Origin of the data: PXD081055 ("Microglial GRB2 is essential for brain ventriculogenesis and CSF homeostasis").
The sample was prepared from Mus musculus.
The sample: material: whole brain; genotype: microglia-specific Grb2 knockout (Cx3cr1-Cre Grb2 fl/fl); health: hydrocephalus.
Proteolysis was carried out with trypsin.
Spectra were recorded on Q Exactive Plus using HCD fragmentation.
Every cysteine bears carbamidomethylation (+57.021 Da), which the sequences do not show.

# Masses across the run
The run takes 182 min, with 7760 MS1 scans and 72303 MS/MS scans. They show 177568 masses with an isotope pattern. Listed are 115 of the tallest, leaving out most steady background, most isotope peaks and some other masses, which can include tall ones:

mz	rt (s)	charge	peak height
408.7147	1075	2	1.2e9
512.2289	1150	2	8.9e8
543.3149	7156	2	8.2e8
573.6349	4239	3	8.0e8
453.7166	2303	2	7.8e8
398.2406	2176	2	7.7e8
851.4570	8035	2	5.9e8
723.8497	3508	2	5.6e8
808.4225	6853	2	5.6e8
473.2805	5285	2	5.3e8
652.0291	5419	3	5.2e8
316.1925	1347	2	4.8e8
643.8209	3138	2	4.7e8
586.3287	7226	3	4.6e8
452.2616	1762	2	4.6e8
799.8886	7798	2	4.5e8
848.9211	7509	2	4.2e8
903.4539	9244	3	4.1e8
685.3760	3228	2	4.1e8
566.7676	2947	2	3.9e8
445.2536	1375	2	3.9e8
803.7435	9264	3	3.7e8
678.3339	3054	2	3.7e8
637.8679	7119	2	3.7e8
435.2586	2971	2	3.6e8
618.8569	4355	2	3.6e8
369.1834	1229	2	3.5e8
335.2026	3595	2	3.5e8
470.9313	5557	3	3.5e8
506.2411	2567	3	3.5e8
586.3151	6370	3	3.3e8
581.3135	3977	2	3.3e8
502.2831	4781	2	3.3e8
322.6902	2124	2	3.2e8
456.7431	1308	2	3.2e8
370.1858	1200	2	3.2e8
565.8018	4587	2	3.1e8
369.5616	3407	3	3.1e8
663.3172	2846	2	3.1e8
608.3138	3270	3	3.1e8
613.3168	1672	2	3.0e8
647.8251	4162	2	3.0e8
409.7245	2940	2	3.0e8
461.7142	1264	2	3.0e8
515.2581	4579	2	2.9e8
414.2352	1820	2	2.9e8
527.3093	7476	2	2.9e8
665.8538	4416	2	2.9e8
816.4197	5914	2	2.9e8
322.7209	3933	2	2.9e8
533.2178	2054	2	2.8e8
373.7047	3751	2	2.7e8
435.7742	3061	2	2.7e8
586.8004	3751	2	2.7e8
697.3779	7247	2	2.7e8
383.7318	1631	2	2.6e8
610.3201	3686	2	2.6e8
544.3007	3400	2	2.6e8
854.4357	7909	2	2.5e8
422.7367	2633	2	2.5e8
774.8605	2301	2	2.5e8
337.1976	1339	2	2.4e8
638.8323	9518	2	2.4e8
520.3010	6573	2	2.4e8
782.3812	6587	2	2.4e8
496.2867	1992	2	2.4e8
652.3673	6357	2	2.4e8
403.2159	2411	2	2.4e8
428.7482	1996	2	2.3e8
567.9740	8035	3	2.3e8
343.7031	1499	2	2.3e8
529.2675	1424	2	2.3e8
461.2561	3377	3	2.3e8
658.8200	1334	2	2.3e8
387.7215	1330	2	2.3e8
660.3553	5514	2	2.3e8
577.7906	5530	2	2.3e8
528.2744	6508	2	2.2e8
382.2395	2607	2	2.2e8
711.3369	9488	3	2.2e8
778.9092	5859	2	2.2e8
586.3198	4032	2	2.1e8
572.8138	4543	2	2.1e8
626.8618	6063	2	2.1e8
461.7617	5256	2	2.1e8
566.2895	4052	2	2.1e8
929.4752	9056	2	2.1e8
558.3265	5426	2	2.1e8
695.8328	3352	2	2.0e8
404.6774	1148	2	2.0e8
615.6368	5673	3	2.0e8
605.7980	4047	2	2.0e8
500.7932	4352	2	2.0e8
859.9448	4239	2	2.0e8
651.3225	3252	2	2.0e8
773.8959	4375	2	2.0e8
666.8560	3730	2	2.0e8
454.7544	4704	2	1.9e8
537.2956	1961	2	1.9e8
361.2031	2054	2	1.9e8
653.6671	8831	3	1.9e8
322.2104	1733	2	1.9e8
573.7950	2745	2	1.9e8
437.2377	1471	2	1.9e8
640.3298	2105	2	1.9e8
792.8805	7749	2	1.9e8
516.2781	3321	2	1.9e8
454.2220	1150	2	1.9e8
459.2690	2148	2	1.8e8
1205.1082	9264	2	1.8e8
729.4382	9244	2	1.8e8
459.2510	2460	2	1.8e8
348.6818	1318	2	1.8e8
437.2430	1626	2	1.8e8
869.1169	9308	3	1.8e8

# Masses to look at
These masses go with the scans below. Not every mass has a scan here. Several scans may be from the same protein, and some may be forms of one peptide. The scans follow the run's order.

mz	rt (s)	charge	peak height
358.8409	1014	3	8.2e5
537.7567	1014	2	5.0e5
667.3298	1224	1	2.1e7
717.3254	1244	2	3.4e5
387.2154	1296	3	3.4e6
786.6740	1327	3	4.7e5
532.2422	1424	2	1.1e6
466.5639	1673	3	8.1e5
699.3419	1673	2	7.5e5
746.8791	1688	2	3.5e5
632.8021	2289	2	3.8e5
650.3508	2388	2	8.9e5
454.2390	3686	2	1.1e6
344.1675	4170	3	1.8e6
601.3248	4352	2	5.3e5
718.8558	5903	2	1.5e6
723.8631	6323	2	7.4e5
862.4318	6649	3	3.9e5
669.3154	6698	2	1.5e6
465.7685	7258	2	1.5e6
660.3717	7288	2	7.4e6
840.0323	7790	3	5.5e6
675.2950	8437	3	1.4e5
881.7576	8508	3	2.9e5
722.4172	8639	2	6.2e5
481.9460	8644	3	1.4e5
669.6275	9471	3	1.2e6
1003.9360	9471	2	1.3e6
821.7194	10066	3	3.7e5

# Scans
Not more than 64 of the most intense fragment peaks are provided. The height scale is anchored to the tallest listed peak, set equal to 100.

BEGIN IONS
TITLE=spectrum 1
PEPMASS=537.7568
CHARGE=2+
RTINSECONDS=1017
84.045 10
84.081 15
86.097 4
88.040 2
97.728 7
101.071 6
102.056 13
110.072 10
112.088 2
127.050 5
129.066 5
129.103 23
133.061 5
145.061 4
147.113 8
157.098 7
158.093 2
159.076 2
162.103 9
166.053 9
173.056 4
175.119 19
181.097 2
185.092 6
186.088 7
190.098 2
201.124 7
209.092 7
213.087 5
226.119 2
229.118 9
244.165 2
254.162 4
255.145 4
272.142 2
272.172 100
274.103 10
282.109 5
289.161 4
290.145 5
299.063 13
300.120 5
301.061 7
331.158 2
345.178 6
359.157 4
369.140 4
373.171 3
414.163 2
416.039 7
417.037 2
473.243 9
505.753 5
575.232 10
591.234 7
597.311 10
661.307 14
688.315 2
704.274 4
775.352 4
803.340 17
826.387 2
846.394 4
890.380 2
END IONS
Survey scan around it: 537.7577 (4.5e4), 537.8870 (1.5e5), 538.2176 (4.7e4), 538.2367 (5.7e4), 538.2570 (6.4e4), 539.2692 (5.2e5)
Labelled peaks:
- y1 +R, 175.119
- y2 +P, 272.172
- y7, 846.394
- b2 +VE, 229.118
- b6, 688.315
- b7 +D, 803.340
- y1-NH3, 158.093
- y2-H2O, 254.162
- y2-NH3, 255.145
- a2, 201.124
- a7, 775.352
- int(TDK), 345.178
- int(DKD), 359.157
- E-H2O immonium, 84.045
- K-NH3 immonium, 84.081
- D immonium, 88.040
- E immonium, 102.056
- R-NH3 immonium, 112.088
Ranking:
1. VETDKDDPR - 0.99

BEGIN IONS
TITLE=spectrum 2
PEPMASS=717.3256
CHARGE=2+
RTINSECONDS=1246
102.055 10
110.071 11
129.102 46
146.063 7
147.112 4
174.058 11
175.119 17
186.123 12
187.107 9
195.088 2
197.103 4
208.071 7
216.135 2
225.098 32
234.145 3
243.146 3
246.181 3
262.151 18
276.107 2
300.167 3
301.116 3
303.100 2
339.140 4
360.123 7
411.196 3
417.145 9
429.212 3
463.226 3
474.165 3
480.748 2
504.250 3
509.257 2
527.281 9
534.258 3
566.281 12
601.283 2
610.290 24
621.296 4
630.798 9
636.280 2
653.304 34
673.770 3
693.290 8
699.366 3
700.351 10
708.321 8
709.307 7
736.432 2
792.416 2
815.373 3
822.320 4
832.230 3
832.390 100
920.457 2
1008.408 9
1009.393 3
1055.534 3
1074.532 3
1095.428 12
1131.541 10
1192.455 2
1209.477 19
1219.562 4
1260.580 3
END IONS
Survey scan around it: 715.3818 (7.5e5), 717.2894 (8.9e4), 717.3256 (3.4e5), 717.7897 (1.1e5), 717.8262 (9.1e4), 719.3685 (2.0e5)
Labelled peaks:
- y1 +R, 175.119
- y2 +S, 262.151
- y4 +SN, 463.226
- y5 +A, 534.258
- y6 +S, 621.296
- y8 +PN, 832.390
- y9++ +K, 480.748
- y10++ +G, 509.257
- y11 +G, 1074.532
- y12 +G, 1131.541
- y12++, 566.281
- y13 +E, 1260.580
- y13++, 630.798
- b1 +[+42.0106]-M, 174.058
- b2 +E, 303.100
- b3 +G, 360.123
- b4 +G, 417.145
- b5 +G, 474.165
- y8-NH3, 815.373
- a1, 146.063
- prec-H2O++, 708.321
- int(GK), 186.123
- int(GGK), 243.146
- int(GGGK), 300.167
- int(EGGG), 301.116
- E immonium, 102.055
Ranking:
1. [+42.0106]-MEGGGKPNSASNSR - 0.99

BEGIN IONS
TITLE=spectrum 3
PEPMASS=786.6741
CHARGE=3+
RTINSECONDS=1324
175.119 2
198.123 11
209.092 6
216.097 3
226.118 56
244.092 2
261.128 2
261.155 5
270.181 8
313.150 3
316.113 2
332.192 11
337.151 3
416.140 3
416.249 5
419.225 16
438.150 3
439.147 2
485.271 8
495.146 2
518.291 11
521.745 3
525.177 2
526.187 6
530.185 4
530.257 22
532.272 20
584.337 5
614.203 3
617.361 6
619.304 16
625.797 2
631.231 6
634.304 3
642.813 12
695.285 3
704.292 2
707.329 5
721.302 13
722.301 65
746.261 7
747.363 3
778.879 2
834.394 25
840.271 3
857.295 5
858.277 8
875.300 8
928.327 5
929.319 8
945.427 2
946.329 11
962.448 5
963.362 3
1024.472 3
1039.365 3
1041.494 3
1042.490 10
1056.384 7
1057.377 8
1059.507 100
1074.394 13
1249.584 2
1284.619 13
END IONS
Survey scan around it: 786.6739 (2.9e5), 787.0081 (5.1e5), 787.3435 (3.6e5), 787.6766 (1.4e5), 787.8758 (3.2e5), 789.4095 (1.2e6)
Labelled peaks:
- y2 +NK, 261.155
- y5 +PSS, 532.272
- y6 +S, 619.304
- y7 +Q, 747.363
- y8 +S, 834.394
- y9 +Q, 962.448
- y10 +P, 1059.507
- y10++, 530.257
- y12 +PQ, 1284.619
- y12++, 642.813
- b5, 416.140
- b6 +N, 530.185
- b7 +T, 631.231
- b8 +D, 746.261
- b9 +E, 875.300
- b10 +A, 946.329
- b11 +Q, 1074.394
- y9-NH3, 945.427
- y10-H2O, 1041.494
- y10-NH3++, 521.745
- y12-NH3++, 634.304
- b7-NH3, 614.203
- b9-H2O, 857.295
- b9-NH3, 858.277
- b10-H2O, 928.327
- b10-NH3, 929.319
- b11-H2O, 1056.384
- b11-NH3, 1057.377
- int(QP-CO), 198.123
- int(NT), 216.097
- int(QP), 226.118
- int(EN), 244.092
- int(PQS), 313.150
- int(DEA), 316.113
Ranking:
1. DGGGENTDEAQPQPQSQSPSSNK - 0.99

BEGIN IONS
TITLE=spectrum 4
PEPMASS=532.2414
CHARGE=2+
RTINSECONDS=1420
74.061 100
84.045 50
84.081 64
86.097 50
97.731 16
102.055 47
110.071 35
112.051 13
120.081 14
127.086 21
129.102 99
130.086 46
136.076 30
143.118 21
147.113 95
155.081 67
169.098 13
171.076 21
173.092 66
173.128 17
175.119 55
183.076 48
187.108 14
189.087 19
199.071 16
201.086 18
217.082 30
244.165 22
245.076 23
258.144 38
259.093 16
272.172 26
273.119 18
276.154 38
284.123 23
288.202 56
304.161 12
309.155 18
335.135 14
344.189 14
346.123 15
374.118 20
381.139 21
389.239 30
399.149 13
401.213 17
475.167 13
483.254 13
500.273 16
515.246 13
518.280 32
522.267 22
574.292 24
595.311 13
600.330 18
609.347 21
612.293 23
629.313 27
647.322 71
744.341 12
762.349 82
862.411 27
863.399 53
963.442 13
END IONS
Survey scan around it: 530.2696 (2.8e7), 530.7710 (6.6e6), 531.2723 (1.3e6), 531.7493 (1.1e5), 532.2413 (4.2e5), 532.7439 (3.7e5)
Labelled peaks:
- y1 +K, 147.113
- y2 +E, 276.154
- y3 +L, 389.239
- y4 +E, 518.280
- y5 +E, 647.322
- y6 +D, 762.349
- y7 +T, 863.399
- b2 +EA, 201.086
- y1-H2O, 129.102
- y1-NH3, 130.086
- y2-H2O, 258.144
- y4-H2O, 500.273
- y5-H2O, 629.313
- y6-H2O, 744.341
- b2-H2O, 183.076
- b3-H2O, 284.123
- b4-H2O, 399.149
- a1, 102.055
- a2, 173.092
- int(TD-CO), 189.087
- int(TD-H2O), 199.071
- int(TD), 217.082
- int(DE), 245.076
- int(EE), 259.093
- int(TDE), 346.123
- int(DEE), 374.118
- int(TDEE), 475.167
- T immonium, 74.061
- E-H2O immonium, 84.045
- K-NH3 immonium, 84.081
- L/I immonium, 86.097
Ranking:
1. EATDEELEK - 0.99

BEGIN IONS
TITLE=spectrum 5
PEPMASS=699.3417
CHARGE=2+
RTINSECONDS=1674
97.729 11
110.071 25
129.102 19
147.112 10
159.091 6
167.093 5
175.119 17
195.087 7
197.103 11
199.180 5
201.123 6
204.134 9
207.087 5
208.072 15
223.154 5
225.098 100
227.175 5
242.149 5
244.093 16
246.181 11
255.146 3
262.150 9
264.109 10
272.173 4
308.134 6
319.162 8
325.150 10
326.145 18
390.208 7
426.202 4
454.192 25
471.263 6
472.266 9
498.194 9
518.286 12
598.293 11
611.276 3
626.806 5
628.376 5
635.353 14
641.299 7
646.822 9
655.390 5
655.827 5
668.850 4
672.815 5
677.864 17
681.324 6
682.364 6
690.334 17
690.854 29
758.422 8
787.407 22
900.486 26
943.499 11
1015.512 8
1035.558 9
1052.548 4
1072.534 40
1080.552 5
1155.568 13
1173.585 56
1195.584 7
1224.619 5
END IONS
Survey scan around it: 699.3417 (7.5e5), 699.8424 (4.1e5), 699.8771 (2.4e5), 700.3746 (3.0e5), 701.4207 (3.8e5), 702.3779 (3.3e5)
Labelled peaks:
- y1 +R, 175.119
- y2 +S, 262.150
- y3 +Q, 390.208
- y7, 787.407
- y8 +L, 900.486
- y9 +D, 1015.512
- y10 +G, 1072.534
- y11 +T, 1173.585
- y12++ +H, 655.827
- b2 +SH, 225.098
- b3 +T, 326.145
- b5 +GD, 498.194
- b6 +L, 611.276
- y4-H2O, 471.263
- y6-H2O, 682.364
- y11-H2O, 1155.568
- y12-H2O++, 646.822
- b2-H2O, 207.087
- b3-H2O, 308.134
- a2, 197.103
- prec-H2O++, 690.334
- int(LS), 201.123
- H immonium, 110.071
Ranking:
1. SHTGDLSPNVQSR - 0.99
Probable co-eluting peptide: ILYRPDGQHDGK [z=2] - y1 147.112, y2 204.134, b2 227.175, y3 319.162, y6 641.299, b6 758.422, b8 943.499, b9 1080.552, b10 1195.584

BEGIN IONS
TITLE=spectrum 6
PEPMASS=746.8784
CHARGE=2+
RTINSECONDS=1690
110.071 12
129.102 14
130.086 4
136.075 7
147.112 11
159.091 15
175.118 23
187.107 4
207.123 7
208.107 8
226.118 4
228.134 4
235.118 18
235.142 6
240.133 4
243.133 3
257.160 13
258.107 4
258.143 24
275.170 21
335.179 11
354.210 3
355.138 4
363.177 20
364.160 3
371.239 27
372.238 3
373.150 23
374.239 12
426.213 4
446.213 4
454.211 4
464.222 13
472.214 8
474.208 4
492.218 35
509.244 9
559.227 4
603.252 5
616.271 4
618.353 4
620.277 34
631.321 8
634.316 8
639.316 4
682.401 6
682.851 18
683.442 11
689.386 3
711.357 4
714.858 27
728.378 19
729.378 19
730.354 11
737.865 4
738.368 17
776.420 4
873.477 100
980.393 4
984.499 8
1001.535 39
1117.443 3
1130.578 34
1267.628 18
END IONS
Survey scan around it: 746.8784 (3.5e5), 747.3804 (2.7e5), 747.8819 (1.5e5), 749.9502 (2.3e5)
Labelled peaks:
- y1 +R, 175.118
- y5, 618.353
- y6 +A, 689.386
- y7 +S, 776.420
- y8 +P, 873.477
- y9 +Q, 1001.535
- y10 +E, 1130.578
- y11 +H, 1267.628
- y11++, 634.316
- y12++ +P, 682.851
- y13++ +G, 711.357
- b3 +AGP, 226.118
- b4 +H, 363.177
- b5 +E, 492.218
- b6 +Q, 620.277
- y9-NH3, 984.499
- b3-H2O, 208.107
- b5-H2O, 474.208
- b6-NH3, 603.252
- a4, 335.179
- a5, 464.222
- prec-H2O++, 737.865
- prec-NH3++, 738.368
- int(PH-CO), 207.123
- int(PH), 235.118
- int(EQ), 258.107
- int(PHE), 364.160
- H immonium, 110.071
Ranking:
1. AGPHEQPSATTLQR - 0.99

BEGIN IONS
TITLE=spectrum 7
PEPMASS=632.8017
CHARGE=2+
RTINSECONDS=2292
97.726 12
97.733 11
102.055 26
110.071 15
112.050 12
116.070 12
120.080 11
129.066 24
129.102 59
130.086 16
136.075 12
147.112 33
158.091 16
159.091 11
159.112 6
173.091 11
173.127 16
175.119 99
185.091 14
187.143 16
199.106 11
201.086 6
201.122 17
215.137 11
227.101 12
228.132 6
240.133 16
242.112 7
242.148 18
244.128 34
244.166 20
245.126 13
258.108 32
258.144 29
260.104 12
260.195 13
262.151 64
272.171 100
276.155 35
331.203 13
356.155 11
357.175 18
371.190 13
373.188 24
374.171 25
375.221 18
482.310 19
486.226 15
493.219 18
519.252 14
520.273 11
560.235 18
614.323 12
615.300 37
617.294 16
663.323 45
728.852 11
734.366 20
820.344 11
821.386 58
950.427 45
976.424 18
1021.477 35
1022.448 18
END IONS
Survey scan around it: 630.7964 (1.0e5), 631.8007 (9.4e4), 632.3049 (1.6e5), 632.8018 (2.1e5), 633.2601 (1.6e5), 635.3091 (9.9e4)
Labelled peaks:
- y1 +R, 175.119
- y2 +S, 262.151
- y4 +AC, 493.219
- y6 +GL, 663.323
- y7 +A, 734.366
- y8 +S, 821.386
- y9 +E, 950.427
- y10 +A, 1021.477
- b3 +SGV, 244.128
- y1-NH3, 158.091
- y2-NH3, 245.126
- int(GVA), 228.132
- int(AGL), 242.148
- int(GVAE), 357.175
- E immonium, 102.055
Ranking:
1. SGVAESAGLACSR - 0.99

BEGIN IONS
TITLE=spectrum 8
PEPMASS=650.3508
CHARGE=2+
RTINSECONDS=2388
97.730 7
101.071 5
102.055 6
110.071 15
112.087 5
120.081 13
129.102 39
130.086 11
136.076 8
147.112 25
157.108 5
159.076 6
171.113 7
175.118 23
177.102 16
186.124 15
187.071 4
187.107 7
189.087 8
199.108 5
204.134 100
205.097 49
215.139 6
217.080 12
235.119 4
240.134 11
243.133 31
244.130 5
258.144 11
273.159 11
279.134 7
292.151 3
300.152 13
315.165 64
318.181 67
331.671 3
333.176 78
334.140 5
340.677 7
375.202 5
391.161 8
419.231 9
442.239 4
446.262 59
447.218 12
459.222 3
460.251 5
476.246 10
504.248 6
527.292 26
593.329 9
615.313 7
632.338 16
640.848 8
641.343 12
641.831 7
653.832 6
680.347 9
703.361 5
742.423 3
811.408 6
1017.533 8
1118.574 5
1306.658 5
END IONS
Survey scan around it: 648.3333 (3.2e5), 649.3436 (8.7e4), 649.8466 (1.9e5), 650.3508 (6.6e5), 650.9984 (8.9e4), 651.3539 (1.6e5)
Labelled peaks: no assignments
Ranking: no reliable match

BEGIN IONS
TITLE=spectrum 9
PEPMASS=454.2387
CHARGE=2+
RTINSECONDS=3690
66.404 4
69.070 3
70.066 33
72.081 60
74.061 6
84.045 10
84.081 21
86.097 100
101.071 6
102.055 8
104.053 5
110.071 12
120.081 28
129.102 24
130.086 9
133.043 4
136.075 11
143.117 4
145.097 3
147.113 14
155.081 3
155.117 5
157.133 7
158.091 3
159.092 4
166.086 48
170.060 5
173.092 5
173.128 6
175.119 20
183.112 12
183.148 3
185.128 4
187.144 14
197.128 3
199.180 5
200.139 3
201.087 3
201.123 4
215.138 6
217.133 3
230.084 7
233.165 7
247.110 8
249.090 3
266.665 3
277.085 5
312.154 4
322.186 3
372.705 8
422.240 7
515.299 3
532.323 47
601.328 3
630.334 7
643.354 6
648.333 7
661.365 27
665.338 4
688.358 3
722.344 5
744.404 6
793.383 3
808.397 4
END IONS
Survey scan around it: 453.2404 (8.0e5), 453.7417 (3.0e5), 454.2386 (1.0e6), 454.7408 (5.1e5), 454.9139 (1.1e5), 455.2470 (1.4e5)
Labelled peaks:
- y1 +R, 175.119
- y2 +F, 322.186
- y4 +PL, 532.323
- y4++, 266.665
- y5 +E, 661.365
- y6 +M[+15.9949], 808.397
- b2 +VM[+15.9949], 247.110
- y1-NH3, 158.091
- y4-NH3, 515.299
- y5-H2O, 643.354
- y6-CH4SO, 744.404
- b2-CH4SO, 183.112
- b3-CH4SO, 312.154
- prec-CH4SO++, 422.240
- int(M[+15.9949]E-CO), 249.090
- int(M[+15.9949]E), 277.085
- P immonium, 70.066
- V immonium, 72.081
- E-H2O immonium, 84.045
- L/I immonium, 86.097
- E immonium, 102.055
- M immonium, 104.053
- F immonium, 120.081
Ranking:
1. VM[+15.9949]EPLFR - 0.99

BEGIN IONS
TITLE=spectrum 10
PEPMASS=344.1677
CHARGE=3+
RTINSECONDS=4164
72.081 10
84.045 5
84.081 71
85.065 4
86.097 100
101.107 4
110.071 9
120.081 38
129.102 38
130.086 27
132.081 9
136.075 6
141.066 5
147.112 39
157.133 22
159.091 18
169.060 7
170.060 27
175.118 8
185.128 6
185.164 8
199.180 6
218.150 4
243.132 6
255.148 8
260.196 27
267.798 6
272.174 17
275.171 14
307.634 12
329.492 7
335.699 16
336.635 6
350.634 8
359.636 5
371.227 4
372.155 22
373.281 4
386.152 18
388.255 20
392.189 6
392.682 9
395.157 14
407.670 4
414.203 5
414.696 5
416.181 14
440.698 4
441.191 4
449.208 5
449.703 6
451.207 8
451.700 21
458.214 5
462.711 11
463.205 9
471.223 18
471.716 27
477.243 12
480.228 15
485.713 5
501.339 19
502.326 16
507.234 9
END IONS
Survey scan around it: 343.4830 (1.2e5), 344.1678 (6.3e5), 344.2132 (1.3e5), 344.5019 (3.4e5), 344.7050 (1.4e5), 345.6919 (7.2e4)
Labelled peaks:
- y1 +K, 147.112
- y8++, 480.228
- y1-H2O, 129.102
- y1-NH3, 130.086
- y7-H2O++, 414.203
- y7-NH3++, 414.696
- y8-H2O++, 471.223
- y8-NH3++, 471.716
- b2-NH3, 169.060
- a3, 255.148
- E-H2O immonium, 84.045
- K-NH3 immonium, 84.081
- K immonium, 101.107
- Y immonium, 136.075
Ranking:
1. ANPPYDEPK - 0.25

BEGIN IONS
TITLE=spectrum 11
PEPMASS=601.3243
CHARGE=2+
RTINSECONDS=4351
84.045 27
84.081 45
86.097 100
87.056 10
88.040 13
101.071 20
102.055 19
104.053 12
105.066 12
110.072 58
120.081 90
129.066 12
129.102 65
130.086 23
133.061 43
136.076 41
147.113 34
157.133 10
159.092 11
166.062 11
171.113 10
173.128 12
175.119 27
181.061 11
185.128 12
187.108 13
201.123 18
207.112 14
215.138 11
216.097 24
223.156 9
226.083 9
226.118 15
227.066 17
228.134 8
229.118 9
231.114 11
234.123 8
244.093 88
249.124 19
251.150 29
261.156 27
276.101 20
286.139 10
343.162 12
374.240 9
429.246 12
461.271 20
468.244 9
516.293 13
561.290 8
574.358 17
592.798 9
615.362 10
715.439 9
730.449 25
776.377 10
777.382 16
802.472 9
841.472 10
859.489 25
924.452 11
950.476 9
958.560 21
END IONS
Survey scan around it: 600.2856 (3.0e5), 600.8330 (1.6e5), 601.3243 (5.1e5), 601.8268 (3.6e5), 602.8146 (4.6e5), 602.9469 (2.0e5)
Labelled peaks:
- y1 +K, 147.113
- y2 +N, 261.156
- y3 +I, 374.240
- y4 +S, 461.271
- y5 +L, 574.358
- y7 +GV, 730.449
- y8 +E, 859.489
- y9 +V, 958.560
- b2 +DQ, 244.093
- b3 +V, 343.162
- y1-H2O, 129.102
- y1-NH3, 130.086
- y8-H2O, 841.472
- b2-H2O, 226.083
- b2-NH3, 227.066
- a1, 88.040
- a2, 216.097
- int(VEG), 286.139
- E-H2O immonium, 84.045
- K-NH3 immonium, 84.081
- L/I immonium, 86.097
- N immonium, 87.056
- Q immonium, 101.071
- E immonium, 102.055
Ranking:
1. DQVEGVLSINK - 0.99

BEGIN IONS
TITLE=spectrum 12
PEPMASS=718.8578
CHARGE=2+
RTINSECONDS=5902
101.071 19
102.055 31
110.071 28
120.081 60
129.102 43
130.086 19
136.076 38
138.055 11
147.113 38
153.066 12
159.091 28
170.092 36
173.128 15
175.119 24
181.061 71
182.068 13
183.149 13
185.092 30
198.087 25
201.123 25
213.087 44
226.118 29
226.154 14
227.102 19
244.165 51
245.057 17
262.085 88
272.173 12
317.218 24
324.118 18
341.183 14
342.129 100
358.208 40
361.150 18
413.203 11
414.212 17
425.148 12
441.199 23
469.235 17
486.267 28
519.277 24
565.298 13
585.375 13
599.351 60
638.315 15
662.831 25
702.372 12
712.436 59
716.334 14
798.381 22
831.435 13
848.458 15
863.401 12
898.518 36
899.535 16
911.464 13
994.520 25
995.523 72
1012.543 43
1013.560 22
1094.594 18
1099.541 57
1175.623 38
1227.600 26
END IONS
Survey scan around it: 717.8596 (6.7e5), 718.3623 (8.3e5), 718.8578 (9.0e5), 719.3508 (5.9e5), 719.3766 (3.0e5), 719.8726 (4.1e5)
Labelled peaks:
- y1 +K, 147.113
- y2 +P, 244.165
- y3 +N, 358.208
- y4 +Q, 486.267
- y5 +L, 599.351
- y6 +L, 712.436
- y7 +W, 898.518
- y9 +YN, 1175.623
- b2 +NM[+15.9949], 262.085
- b3 +Y, 425.148
- y1-H2O, 129.102
- y1-NH3, 130.086
- y2-H2O, 226.154
- y3-NH3, 341.183
- y8-NH3, 995.523
- b2-CH4SO, 198.087
- b2-NH3, 245.057
- b3-CH4SO, 361.150
- int(NWL), 414.212
- Q immonium, 101.071
- Y immonium, 136.076
- W immonium, 159.091
Ranking:
1. NM[+15.9949]YNWLLQNPK - 0.90
Probable co-eluting peptide: IPQSTLSEFYPR [z=2] - y1 175.119, y2 272.173, y6 798.381, y7 911.464, y9 1099.541, y10 1227.600

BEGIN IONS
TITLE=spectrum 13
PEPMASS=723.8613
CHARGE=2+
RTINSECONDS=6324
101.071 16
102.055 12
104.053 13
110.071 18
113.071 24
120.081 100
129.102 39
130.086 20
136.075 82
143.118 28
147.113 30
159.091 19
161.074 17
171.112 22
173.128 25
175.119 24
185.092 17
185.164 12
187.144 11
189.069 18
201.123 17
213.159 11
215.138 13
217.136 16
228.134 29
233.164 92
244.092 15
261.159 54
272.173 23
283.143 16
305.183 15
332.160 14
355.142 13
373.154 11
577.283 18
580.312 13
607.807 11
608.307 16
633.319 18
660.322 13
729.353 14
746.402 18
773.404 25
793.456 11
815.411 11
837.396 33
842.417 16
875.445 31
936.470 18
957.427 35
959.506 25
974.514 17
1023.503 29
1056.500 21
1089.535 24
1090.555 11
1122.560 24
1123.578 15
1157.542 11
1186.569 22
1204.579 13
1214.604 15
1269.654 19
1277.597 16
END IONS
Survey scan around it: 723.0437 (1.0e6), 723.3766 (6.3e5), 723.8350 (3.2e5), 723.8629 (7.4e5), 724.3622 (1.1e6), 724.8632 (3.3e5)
Labelled peaks:
- y1 +K, 147.113
- y5, 577.283
- y7 +LM[+15.9949], 837.396
- y8 +V, 936.470
- y9 +S, 1023.503
- y10 +Y, 1186.569
- b2 +LF, 261.159
- y1-H2O, 129.102
- y1-NH3, 130.086
- y6-CH4SO, 660.322
- y7-CH4SO, 773.404
- y9-CH4SO, 959.506
- y10-CH4SO, 1122.560
- a2, 233.164
- E immonium, 102.055
- M immonium, 104.053
- F immonium, 120.081
- Y immonium, 136.075
Ranking:
1. LFYSVLM[+15.9949]SDVEK - 0.99

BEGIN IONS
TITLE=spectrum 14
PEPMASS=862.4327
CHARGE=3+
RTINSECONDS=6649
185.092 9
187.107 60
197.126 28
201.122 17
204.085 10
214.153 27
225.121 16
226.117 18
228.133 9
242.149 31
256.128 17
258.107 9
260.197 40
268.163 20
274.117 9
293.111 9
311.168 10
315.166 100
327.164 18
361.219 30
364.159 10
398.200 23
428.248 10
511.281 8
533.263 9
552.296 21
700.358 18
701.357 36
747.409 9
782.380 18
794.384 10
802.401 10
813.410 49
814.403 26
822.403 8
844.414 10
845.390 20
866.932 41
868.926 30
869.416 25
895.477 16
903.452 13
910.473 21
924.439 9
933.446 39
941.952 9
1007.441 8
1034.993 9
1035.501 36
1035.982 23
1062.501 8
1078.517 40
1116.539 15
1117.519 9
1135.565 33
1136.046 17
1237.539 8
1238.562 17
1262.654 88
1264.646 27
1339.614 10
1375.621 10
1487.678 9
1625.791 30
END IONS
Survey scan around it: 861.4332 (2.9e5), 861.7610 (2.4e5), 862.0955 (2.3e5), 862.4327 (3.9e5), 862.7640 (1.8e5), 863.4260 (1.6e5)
Labelled peaks:
- y2 +IK, 260.197
- y4 +YE, 552.296
- y6 +TE, 782.380
- y7 +I, 895.477
- y11, 1262.654
- y12++ +H, 700.358
- y14 +PE, 1625.791
- y14++, 813.410
- y16++ +QE, 941.952
- y17++ +W, 1034.993
- y18++ +S, 1078.517
- b2 +SV, 187.107
- b3 +Q, 315.166
- b4 +L, 428.248
- b6 +SW, 701.357
- y15-H2O++, 868.926
- y15-NH3++, 869.416
- y16-NH3++, 933.446
- int(LS), 201.122
- int(QL-CO), 214.153
- int(VQ), 228.133
- int(QL), 242.149
- int(QE), 258.107
- int(SW), 274.117
- int(EY), 293.111
- int(PEH), 364.159
- y17++ 13C, 1035.501
Ranking:
1. SVQLSWQEPEHPNGVITEYEIK via the M+2 peak - 0.99

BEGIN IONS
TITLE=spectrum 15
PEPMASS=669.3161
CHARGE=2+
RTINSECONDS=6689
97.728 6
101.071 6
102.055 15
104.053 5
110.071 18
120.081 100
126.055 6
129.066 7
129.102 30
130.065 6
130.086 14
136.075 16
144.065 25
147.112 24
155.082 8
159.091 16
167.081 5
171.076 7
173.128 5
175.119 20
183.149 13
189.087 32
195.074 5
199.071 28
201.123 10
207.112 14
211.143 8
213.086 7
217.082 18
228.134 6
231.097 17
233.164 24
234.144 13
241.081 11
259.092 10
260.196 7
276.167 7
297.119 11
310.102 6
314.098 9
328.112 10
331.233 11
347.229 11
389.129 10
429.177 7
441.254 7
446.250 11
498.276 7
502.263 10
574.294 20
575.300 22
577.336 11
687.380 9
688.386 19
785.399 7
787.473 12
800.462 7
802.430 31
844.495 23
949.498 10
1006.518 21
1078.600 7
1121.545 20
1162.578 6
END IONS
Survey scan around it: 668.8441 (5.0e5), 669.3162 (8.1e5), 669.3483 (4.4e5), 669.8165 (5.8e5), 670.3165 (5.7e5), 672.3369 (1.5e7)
Labelled peaks: no assignments
Ranking: none found

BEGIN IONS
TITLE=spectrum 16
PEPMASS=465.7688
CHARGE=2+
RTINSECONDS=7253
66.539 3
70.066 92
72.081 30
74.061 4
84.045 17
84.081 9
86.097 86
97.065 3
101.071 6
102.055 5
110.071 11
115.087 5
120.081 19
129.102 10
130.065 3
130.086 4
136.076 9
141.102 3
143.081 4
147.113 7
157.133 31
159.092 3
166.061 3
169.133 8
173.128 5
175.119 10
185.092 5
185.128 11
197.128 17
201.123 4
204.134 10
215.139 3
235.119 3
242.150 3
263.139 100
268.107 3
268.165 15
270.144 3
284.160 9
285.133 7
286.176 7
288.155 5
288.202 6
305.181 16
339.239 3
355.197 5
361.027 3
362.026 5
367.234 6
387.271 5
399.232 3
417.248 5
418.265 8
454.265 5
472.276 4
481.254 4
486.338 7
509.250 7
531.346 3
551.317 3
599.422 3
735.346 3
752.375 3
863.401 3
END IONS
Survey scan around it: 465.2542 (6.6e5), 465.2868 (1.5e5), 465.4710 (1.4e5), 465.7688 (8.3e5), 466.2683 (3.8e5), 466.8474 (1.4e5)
Labelled peaks:
- y2 +PF, 263.139
- b2 +AI, 185.128
- b3 +T, 286.176
- b5 +VS, 472.276
- b3-H2O, 268.165
- b4-H2O, 367.234
- b5-H2O, 454.265
- b6-H2O, 551.317
- a2, 157.133
- int(PV-CO), 169.133
- int(TV-CO), 173.128
- int(SP), 185.092
- int(PV), 197.128
- int(TV), 201.123
- int(IT), 215.139
- int(TVS-H2O), 270.144
- int(VSP), 284.160
- int(TVS), 288.155
- P immonium, 70.066
- V immonium, 72.081
- T immonium, 74.061
- L/I immonium, 86.097
- F immonium, 120.081
Ranking:
1. AITVSPVPF - 0.95

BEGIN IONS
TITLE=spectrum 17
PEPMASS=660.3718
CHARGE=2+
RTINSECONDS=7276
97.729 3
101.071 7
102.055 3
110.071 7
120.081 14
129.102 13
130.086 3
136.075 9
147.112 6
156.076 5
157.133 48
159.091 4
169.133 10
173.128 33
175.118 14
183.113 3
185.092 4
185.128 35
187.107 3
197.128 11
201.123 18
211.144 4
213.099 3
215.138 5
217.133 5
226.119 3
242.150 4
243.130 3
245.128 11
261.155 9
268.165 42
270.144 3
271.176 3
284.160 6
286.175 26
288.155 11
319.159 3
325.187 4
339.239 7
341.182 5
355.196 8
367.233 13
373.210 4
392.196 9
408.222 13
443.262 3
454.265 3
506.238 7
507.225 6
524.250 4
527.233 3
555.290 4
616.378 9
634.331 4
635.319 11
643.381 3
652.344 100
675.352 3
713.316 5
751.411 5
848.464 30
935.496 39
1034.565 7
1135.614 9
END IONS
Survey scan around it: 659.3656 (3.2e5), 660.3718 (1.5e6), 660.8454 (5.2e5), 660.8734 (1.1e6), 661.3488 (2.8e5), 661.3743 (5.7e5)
Relative to scan 16, this peptide measures about 389.21 Da heavier. Shared peaks include that scan's b2 and b3. Shifted by that mass: scan 16's y2 to 652.344 (y5 here).
Labelled peaks:
- y1 +K, 147.112
- y2 +N, 261.155
- y3 +F, 408.222
- y4 +F, 555.290
- y5 +P, 652.344
- y6 +V, 751.411
- y7 +P, 848.464
- y8 +S, 935.496
- y9 +V, 1034.565
- y10 +T, 1135.614
- b2 +AI, 185.128
- b3 +T, 286.175
- y1-H2O, 129.102
- y1-NH3, 130.086
- y5-NH3, 635.319
- b3-H2O, 268.165
- b4-H2O, 367.233
- b5-H2O, 454.265
- a2, 157.133
- int(PV-CO), 169.133
- int(TV-CO), 173.128
- int(TV-H2O), 183.113
- int(SP), 185.092
- int(VS), 187.107
- int(PV), 197.128
- int(TV), 201.123
- int(IT), 215.138
- int(PF-CO), 217.133
- int(PF), 245.128
- int(TVS-H2O), 270.144
- int(VSP), 284.160
- int(TVS), 288.155
- int(PFF), 392.196
- int(PFFN), 506.238
- F immonium, 120.081
Ranking:
1. AITVSPVPFFNK - 0.99

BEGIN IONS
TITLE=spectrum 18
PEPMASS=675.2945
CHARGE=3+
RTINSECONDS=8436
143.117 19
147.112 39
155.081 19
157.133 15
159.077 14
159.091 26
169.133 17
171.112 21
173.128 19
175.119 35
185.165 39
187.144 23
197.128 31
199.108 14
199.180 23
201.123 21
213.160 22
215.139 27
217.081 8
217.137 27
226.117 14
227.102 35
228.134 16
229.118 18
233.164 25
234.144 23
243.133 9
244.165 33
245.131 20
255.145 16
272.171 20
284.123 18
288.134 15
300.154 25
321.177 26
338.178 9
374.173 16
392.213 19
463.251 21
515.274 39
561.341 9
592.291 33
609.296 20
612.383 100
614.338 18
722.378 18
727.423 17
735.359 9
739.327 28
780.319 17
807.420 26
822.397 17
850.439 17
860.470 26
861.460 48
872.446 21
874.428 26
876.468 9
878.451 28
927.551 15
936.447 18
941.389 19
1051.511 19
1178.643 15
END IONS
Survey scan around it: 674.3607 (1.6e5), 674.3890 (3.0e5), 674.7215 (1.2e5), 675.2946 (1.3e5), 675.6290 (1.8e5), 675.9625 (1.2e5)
Labelled peaks:
- y1 +K, 147.112
- y2 +S, 234.144
- y3 +S, 321.177
- y4 +A, 392.213
- y5 +A, 463.251
- y6 +E, 592.291
- y7 +M[+15.9949], 739.327
- b2 +GP, 155.081
- b3 +E, 284.123
- b7, 780.319
- y6-NH3++, 288.134
- y8-CH4SO, 822.397
Ranking:
1. GPEYDAFLDEFM[+15.9949]EAASSK via the M+1 peak - 0.99

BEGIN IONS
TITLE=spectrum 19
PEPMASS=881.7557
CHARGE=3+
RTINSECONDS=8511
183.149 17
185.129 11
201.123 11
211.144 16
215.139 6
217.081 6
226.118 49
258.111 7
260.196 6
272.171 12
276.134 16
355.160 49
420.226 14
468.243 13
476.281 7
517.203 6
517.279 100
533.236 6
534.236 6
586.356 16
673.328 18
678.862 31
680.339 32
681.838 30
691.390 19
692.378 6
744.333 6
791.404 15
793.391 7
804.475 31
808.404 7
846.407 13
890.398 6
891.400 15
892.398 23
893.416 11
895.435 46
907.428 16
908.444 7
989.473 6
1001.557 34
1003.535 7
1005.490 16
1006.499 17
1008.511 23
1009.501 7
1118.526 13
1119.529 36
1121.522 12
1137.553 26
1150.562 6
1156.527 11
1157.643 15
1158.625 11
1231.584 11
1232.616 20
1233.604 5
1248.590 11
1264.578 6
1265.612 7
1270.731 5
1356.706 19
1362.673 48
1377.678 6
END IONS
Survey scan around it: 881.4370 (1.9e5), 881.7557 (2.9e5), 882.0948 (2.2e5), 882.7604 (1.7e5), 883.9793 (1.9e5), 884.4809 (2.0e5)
Labelled peaks:
- y2 +LK, 260.196
- y3 +C, 420.226
- y4 +P, 517.279
- y5 +Y, 680.339
- y6 +Q, 808.404
- y7 +S, 895.435
- y8 +L, 1008.511
- y9 +E, 1137.553
- y10 +Q, 1265.612
- y11 +P, 1362.673
- y11++, 681.838
- y21++, 1248.590
- b2 +FQ, 276.134
- b4 +EQ, 533.236
- b6 +FL, 793.391
- b7 +N, 907.428
- b8 +V, 1006.499
- b10 +SG, 1150.562
- y9-H2O, 1119.529
- y11-NH3++, 673.328
- b7-NH3, 890.398
- b8-NH3, 989.473
- b11-NH3, 1264.578
- int(LS), 201.123
- int(PQ), 226.118
- int(PQE), 355.160
- int(PQEL), 468.243
- int(YPCL), 534.236
Ranking:
1. FQEQFLNVSGMPQELSQYPCLK - 0.99

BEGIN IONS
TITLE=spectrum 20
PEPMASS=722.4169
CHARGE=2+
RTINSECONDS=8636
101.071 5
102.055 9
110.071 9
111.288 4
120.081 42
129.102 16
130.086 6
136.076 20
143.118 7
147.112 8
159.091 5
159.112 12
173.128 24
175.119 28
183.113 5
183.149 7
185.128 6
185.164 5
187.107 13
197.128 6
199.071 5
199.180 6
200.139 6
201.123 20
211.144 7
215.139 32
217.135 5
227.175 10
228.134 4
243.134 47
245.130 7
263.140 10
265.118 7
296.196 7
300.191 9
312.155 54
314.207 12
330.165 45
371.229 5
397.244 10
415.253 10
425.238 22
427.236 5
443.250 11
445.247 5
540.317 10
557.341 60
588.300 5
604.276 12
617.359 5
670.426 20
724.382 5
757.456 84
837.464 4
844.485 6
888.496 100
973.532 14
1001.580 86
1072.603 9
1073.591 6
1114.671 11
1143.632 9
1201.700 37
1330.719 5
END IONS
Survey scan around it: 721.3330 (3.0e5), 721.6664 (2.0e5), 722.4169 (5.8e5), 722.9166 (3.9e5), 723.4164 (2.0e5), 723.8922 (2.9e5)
Labelled peaks:
- y1 +R, 175.119
- y5, 557.341
- y6 +L, 670.426
- y7 +S, 757.456
- y8 +M, 888.496
- y9 +L, 1001.580
- y10 +I, 1114.671
- y11 +S, 1201.700
- b2 +IE, 243.134
- b3 +S, 330.165
- b4 +I, 443.250
- y5-NH3, 540.317
- b3-H2O, 312.155
- b4-H2O, 425.238
- a2, 215.139
- a4, 415.253
- int(SI-CO), 173.128
- int(SI-H2O), 183.113
- int(LP-CO), 183.149
- int(IL-CO), 199.180
- int(SI), 201.123
- int(LP), 211.144
- int(LM-CO), 217.135
- int(IL), 227.175
- int(LM), 245.130
- int(SIL-H2O), 296.196
- int(SIL), 314.207
- int(SILM), 445.247
- E immonium, 102.055
Ranking:
1. IESILMSLPLTAR - 0.99

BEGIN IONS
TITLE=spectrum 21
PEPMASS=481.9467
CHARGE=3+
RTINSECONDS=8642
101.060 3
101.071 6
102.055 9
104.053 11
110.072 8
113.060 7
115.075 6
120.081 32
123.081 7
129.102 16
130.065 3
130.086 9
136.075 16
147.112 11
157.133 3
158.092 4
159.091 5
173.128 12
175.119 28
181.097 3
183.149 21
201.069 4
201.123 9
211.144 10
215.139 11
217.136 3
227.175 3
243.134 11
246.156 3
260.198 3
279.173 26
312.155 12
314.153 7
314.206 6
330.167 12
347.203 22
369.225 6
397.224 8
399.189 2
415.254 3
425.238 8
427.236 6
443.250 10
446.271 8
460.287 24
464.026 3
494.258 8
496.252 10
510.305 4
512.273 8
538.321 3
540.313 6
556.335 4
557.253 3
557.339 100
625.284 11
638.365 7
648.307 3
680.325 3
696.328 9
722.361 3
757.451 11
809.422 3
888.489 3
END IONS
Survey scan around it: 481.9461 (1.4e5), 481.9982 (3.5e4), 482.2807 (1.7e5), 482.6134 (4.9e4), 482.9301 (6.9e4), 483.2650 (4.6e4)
The same neutral mass as scan 20, at another charge and at about the same time. The peaks in common include that scan's b2, b3, b4, y1, y5, y7 and y8.
Labelled peaks:
- y1 +R, 175.119
- y2 +A, 246.156
- y3 +T, 347.203
- y4 +L, 460.287
- y5 +P, 557.339
- y5++, 279.173
- y7 +SL, 757.451
- y8 +M, 888.489
- b2 +IE, 243.134
- b3 +S, 330.167
- b4 +I, 443.250
- b5 +L, 556.335
- y1-NH3, 158.092
- y5-NH3, 540.313
- b3-H2O, 312.155
- b4-H2O, 425.238
- b5-H2O, 538.321
- a2, 215.139
- a4, 415.254
- int(SI-CO), 173.128
- int(LP-CO), 183.149
- int(SI), 201.123
- int(LP), 211.144
- int(IL), 227.175
- int(SIL), 314.206
- E immonium, 102.055
- M immonium, 104.053
Ranking:
1. IESILMSLPLTAR - 0.99

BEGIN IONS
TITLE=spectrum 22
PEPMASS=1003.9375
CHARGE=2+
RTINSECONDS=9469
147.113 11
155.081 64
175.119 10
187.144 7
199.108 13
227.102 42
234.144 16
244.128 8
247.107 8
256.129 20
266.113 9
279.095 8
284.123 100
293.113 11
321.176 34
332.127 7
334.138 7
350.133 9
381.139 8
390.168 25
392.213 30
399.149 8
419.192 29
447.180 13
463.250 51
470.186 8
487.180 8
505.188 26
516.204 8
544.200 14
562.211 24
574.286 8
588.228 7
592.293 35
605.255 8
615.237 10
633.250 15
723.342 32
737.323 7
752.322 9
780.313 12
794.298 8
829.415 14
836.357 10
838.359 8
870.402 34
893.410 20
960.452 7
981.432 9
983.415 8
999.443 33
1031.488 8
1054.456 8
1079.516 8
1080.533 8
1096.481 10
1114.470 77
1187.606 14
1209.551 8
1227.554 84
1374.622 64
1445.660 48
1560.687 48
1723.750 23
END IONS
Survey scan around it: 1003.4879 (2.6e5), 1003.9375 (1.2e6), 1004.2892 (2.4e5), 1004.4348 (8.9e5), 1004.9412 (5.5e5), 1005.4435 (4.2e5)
Labelled peaks:
- y1 +K, 147.113
- y2 +S, 234.144
- y3 +S, 321.176
- y4 +A, 392.213
- y5 +A, 463.250
- y6 +E, 592.293
- y8 +FM, 870.402
- y9 +E, 999.443
- y10 +D, 1114.470
- y11 +L, 1227.554
- y12 +F, 1374.622
- y13 +A, 1445.660
- y14 +D, 1560.687
- y15 +Y, 1723.750
- b2 +GP, 155.081
- b3 +E, 284.123
- b5 +YD, 562.211
- b6 +A, 633.250
- b7 +F, 780.313
- b8 +L, 893.410
- y6-H2O, 574.286
- y9-H2O, 981.432
- y11-H2O, 1209.551
- b3-H2O, 266.113
- b5-H2O, 544.200
- b6-H2O, 615.237
- a3, 256.129
- a6, 605.255
- a7, 752.322
- int(PE-CO), 199.108
- int(PE), 227.102
- int(YD), 279.095
- int(EY), 293.113
- int(MEA), 332.127
- int(DAF), 334.138
- int(YDA), 350.133
- int(PEY), 390.168
- int(PEYD), 505.188
Ranking:
1. GPEYDAFLDEFMEAASSK - 0.99

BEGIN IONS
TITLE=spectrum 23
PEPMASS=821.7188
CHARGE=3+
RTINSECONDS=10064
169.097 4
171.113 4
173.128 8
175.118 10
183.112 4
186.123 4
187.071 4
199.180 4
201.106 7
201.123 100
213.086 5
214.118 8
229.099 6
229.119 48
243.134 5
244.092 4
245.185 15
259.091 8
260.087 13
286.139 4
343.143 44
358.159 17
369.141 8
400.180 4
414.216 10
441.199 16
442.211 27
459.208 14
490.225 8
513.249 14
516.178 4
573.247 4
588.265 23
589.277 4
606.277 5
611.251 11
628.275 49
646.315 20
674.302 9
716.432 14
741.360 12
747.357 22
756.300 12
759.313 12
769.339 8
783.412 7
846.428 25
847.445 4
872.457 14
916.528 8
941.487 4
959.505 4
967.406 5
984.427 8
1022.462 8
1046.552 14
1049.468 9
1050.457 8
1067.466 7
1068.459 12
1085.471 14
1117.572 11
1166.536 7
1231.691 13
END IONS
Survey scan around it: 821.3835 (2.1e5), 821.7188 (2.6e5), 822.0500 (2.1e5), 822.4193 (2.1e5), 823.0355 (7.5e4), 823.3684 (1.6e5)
Labelled peaks:
- y2 +LI, 245.185
- y8, 872.457
- b2 +DI, 229.119
- b3 +E, 358.159
- b4 +T, 459.208
- b5 +F, 606.277
- b6 +Y, 769.339
- b8 +NT, 984.427
- b9 +T, 1085.471
- b4-H2O, 441.199
- b5-H2O, 588.265
- b8-NH3, 967.406
- b9-H2O, 1067.466
- b9-NH3, 1068.459
- b10-H2O, 1166.536
- a2, 201.123
- int(VAD), 286.139
- int(PMN), 343.143
- int(NVAD), 400.180
- int(PMNV), 442.211
- int(PMNVA), 513.249
- int(PMNVAD), 628.275
Ranking:
1. DIETFYNTTVEEM[+15.9949]PMNVADLI via the M+2 peak - 0.90

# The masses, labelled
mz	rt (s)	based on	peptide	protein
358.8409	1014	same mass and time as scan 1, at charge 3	VETDKDDPR	Robo2 (or a close relative)
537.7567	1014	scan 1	VETDKDDPR	Robo2 (or a close relative)
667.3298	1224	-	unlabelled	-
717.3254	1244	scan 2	[+42.0106]-MEGGGKPNSASNSR	Hcn1
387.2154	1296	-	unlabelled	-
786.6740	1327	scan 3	DGGGENTDEAQPQPQSQSPSSNK	Ppp2r5d
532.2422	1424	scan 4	EATDEELEK	Cul4b
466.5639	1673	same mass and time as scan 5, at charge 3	SHTGDLSPNVQSR	Asap1
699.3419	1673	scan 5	SHTGDLSPNVQSR	Asap1
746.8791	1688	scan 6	AGPHEQPSATTLQR	Mtss2
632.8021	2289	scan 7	SGVAESAGLACSR	Dnajc6
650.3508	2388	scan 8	unlabelled	-
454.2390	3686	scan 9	VM[+15.9949]EPLFR	Ppp2r5d
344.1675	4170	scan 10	ANPPYDEPK (only a guess)	-
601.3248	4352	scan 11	DQVEGVLSINK	Dnajb14
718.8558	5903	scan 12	NM[+15.9949]YNWLLQNPK	Dnajc6
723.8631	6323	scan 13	LFYSVLM[+15.9949]SDVEK	Me1
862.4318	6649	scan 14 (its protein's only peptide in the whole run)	SVQLSWQEPEHPNGVITEYEIK via the M+2 peak	Epha7 (rests on one peptide)
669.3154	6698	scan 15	unlabelled	-
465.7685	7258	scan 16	AITVSPVPF	Dnajc6
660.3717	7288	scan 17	AITVSPVPFFNK	Dnajc6
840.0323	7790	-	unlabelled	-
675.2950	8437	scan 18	GPEYDAFLDEFM[+15.9949]EAASSK via the M+1 peak	Me1
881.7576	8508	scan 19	FQEQFLNVSGMPQELSQYPCLK	Ralgapb
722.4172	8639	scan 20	IESILMSLPLTAR	Cpox
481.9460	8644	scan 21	IESILMSLPLTAR	Cpox
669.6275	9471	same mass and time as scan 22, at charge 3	GPEYDAFLDEFMEAASSK	Me1
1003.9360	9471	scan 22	GPEYDAFLDEFMEAASSK	Me1
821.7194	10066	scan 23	DIETFYNTTVEEM[+15.9949]PMNVADLI via the M+2 peak	Eif4a2

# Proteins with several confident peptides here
- Scans 3 and 9: 2 peptides of Serine/threonine-protein phosphatase 2A 56 kDa regulatory subunit (Ppp2r5d, Q7TNL5). These scans cover residues 28-50 and 392-398 of its 595 residues.
- Scans 7, 12, 16 and 17: 4 peptides of Auxilin (Dnajc6, Q80TZ3). These scans cover residues 6-18, 172-182 and 260-271 of its 938 residues.
- Scans 13, 18 and 22: 2 peptides of NADP-dependent malic enzyme (Me1, P06801). These scans cover residues 85-96 and 218-235 of its 572 residues.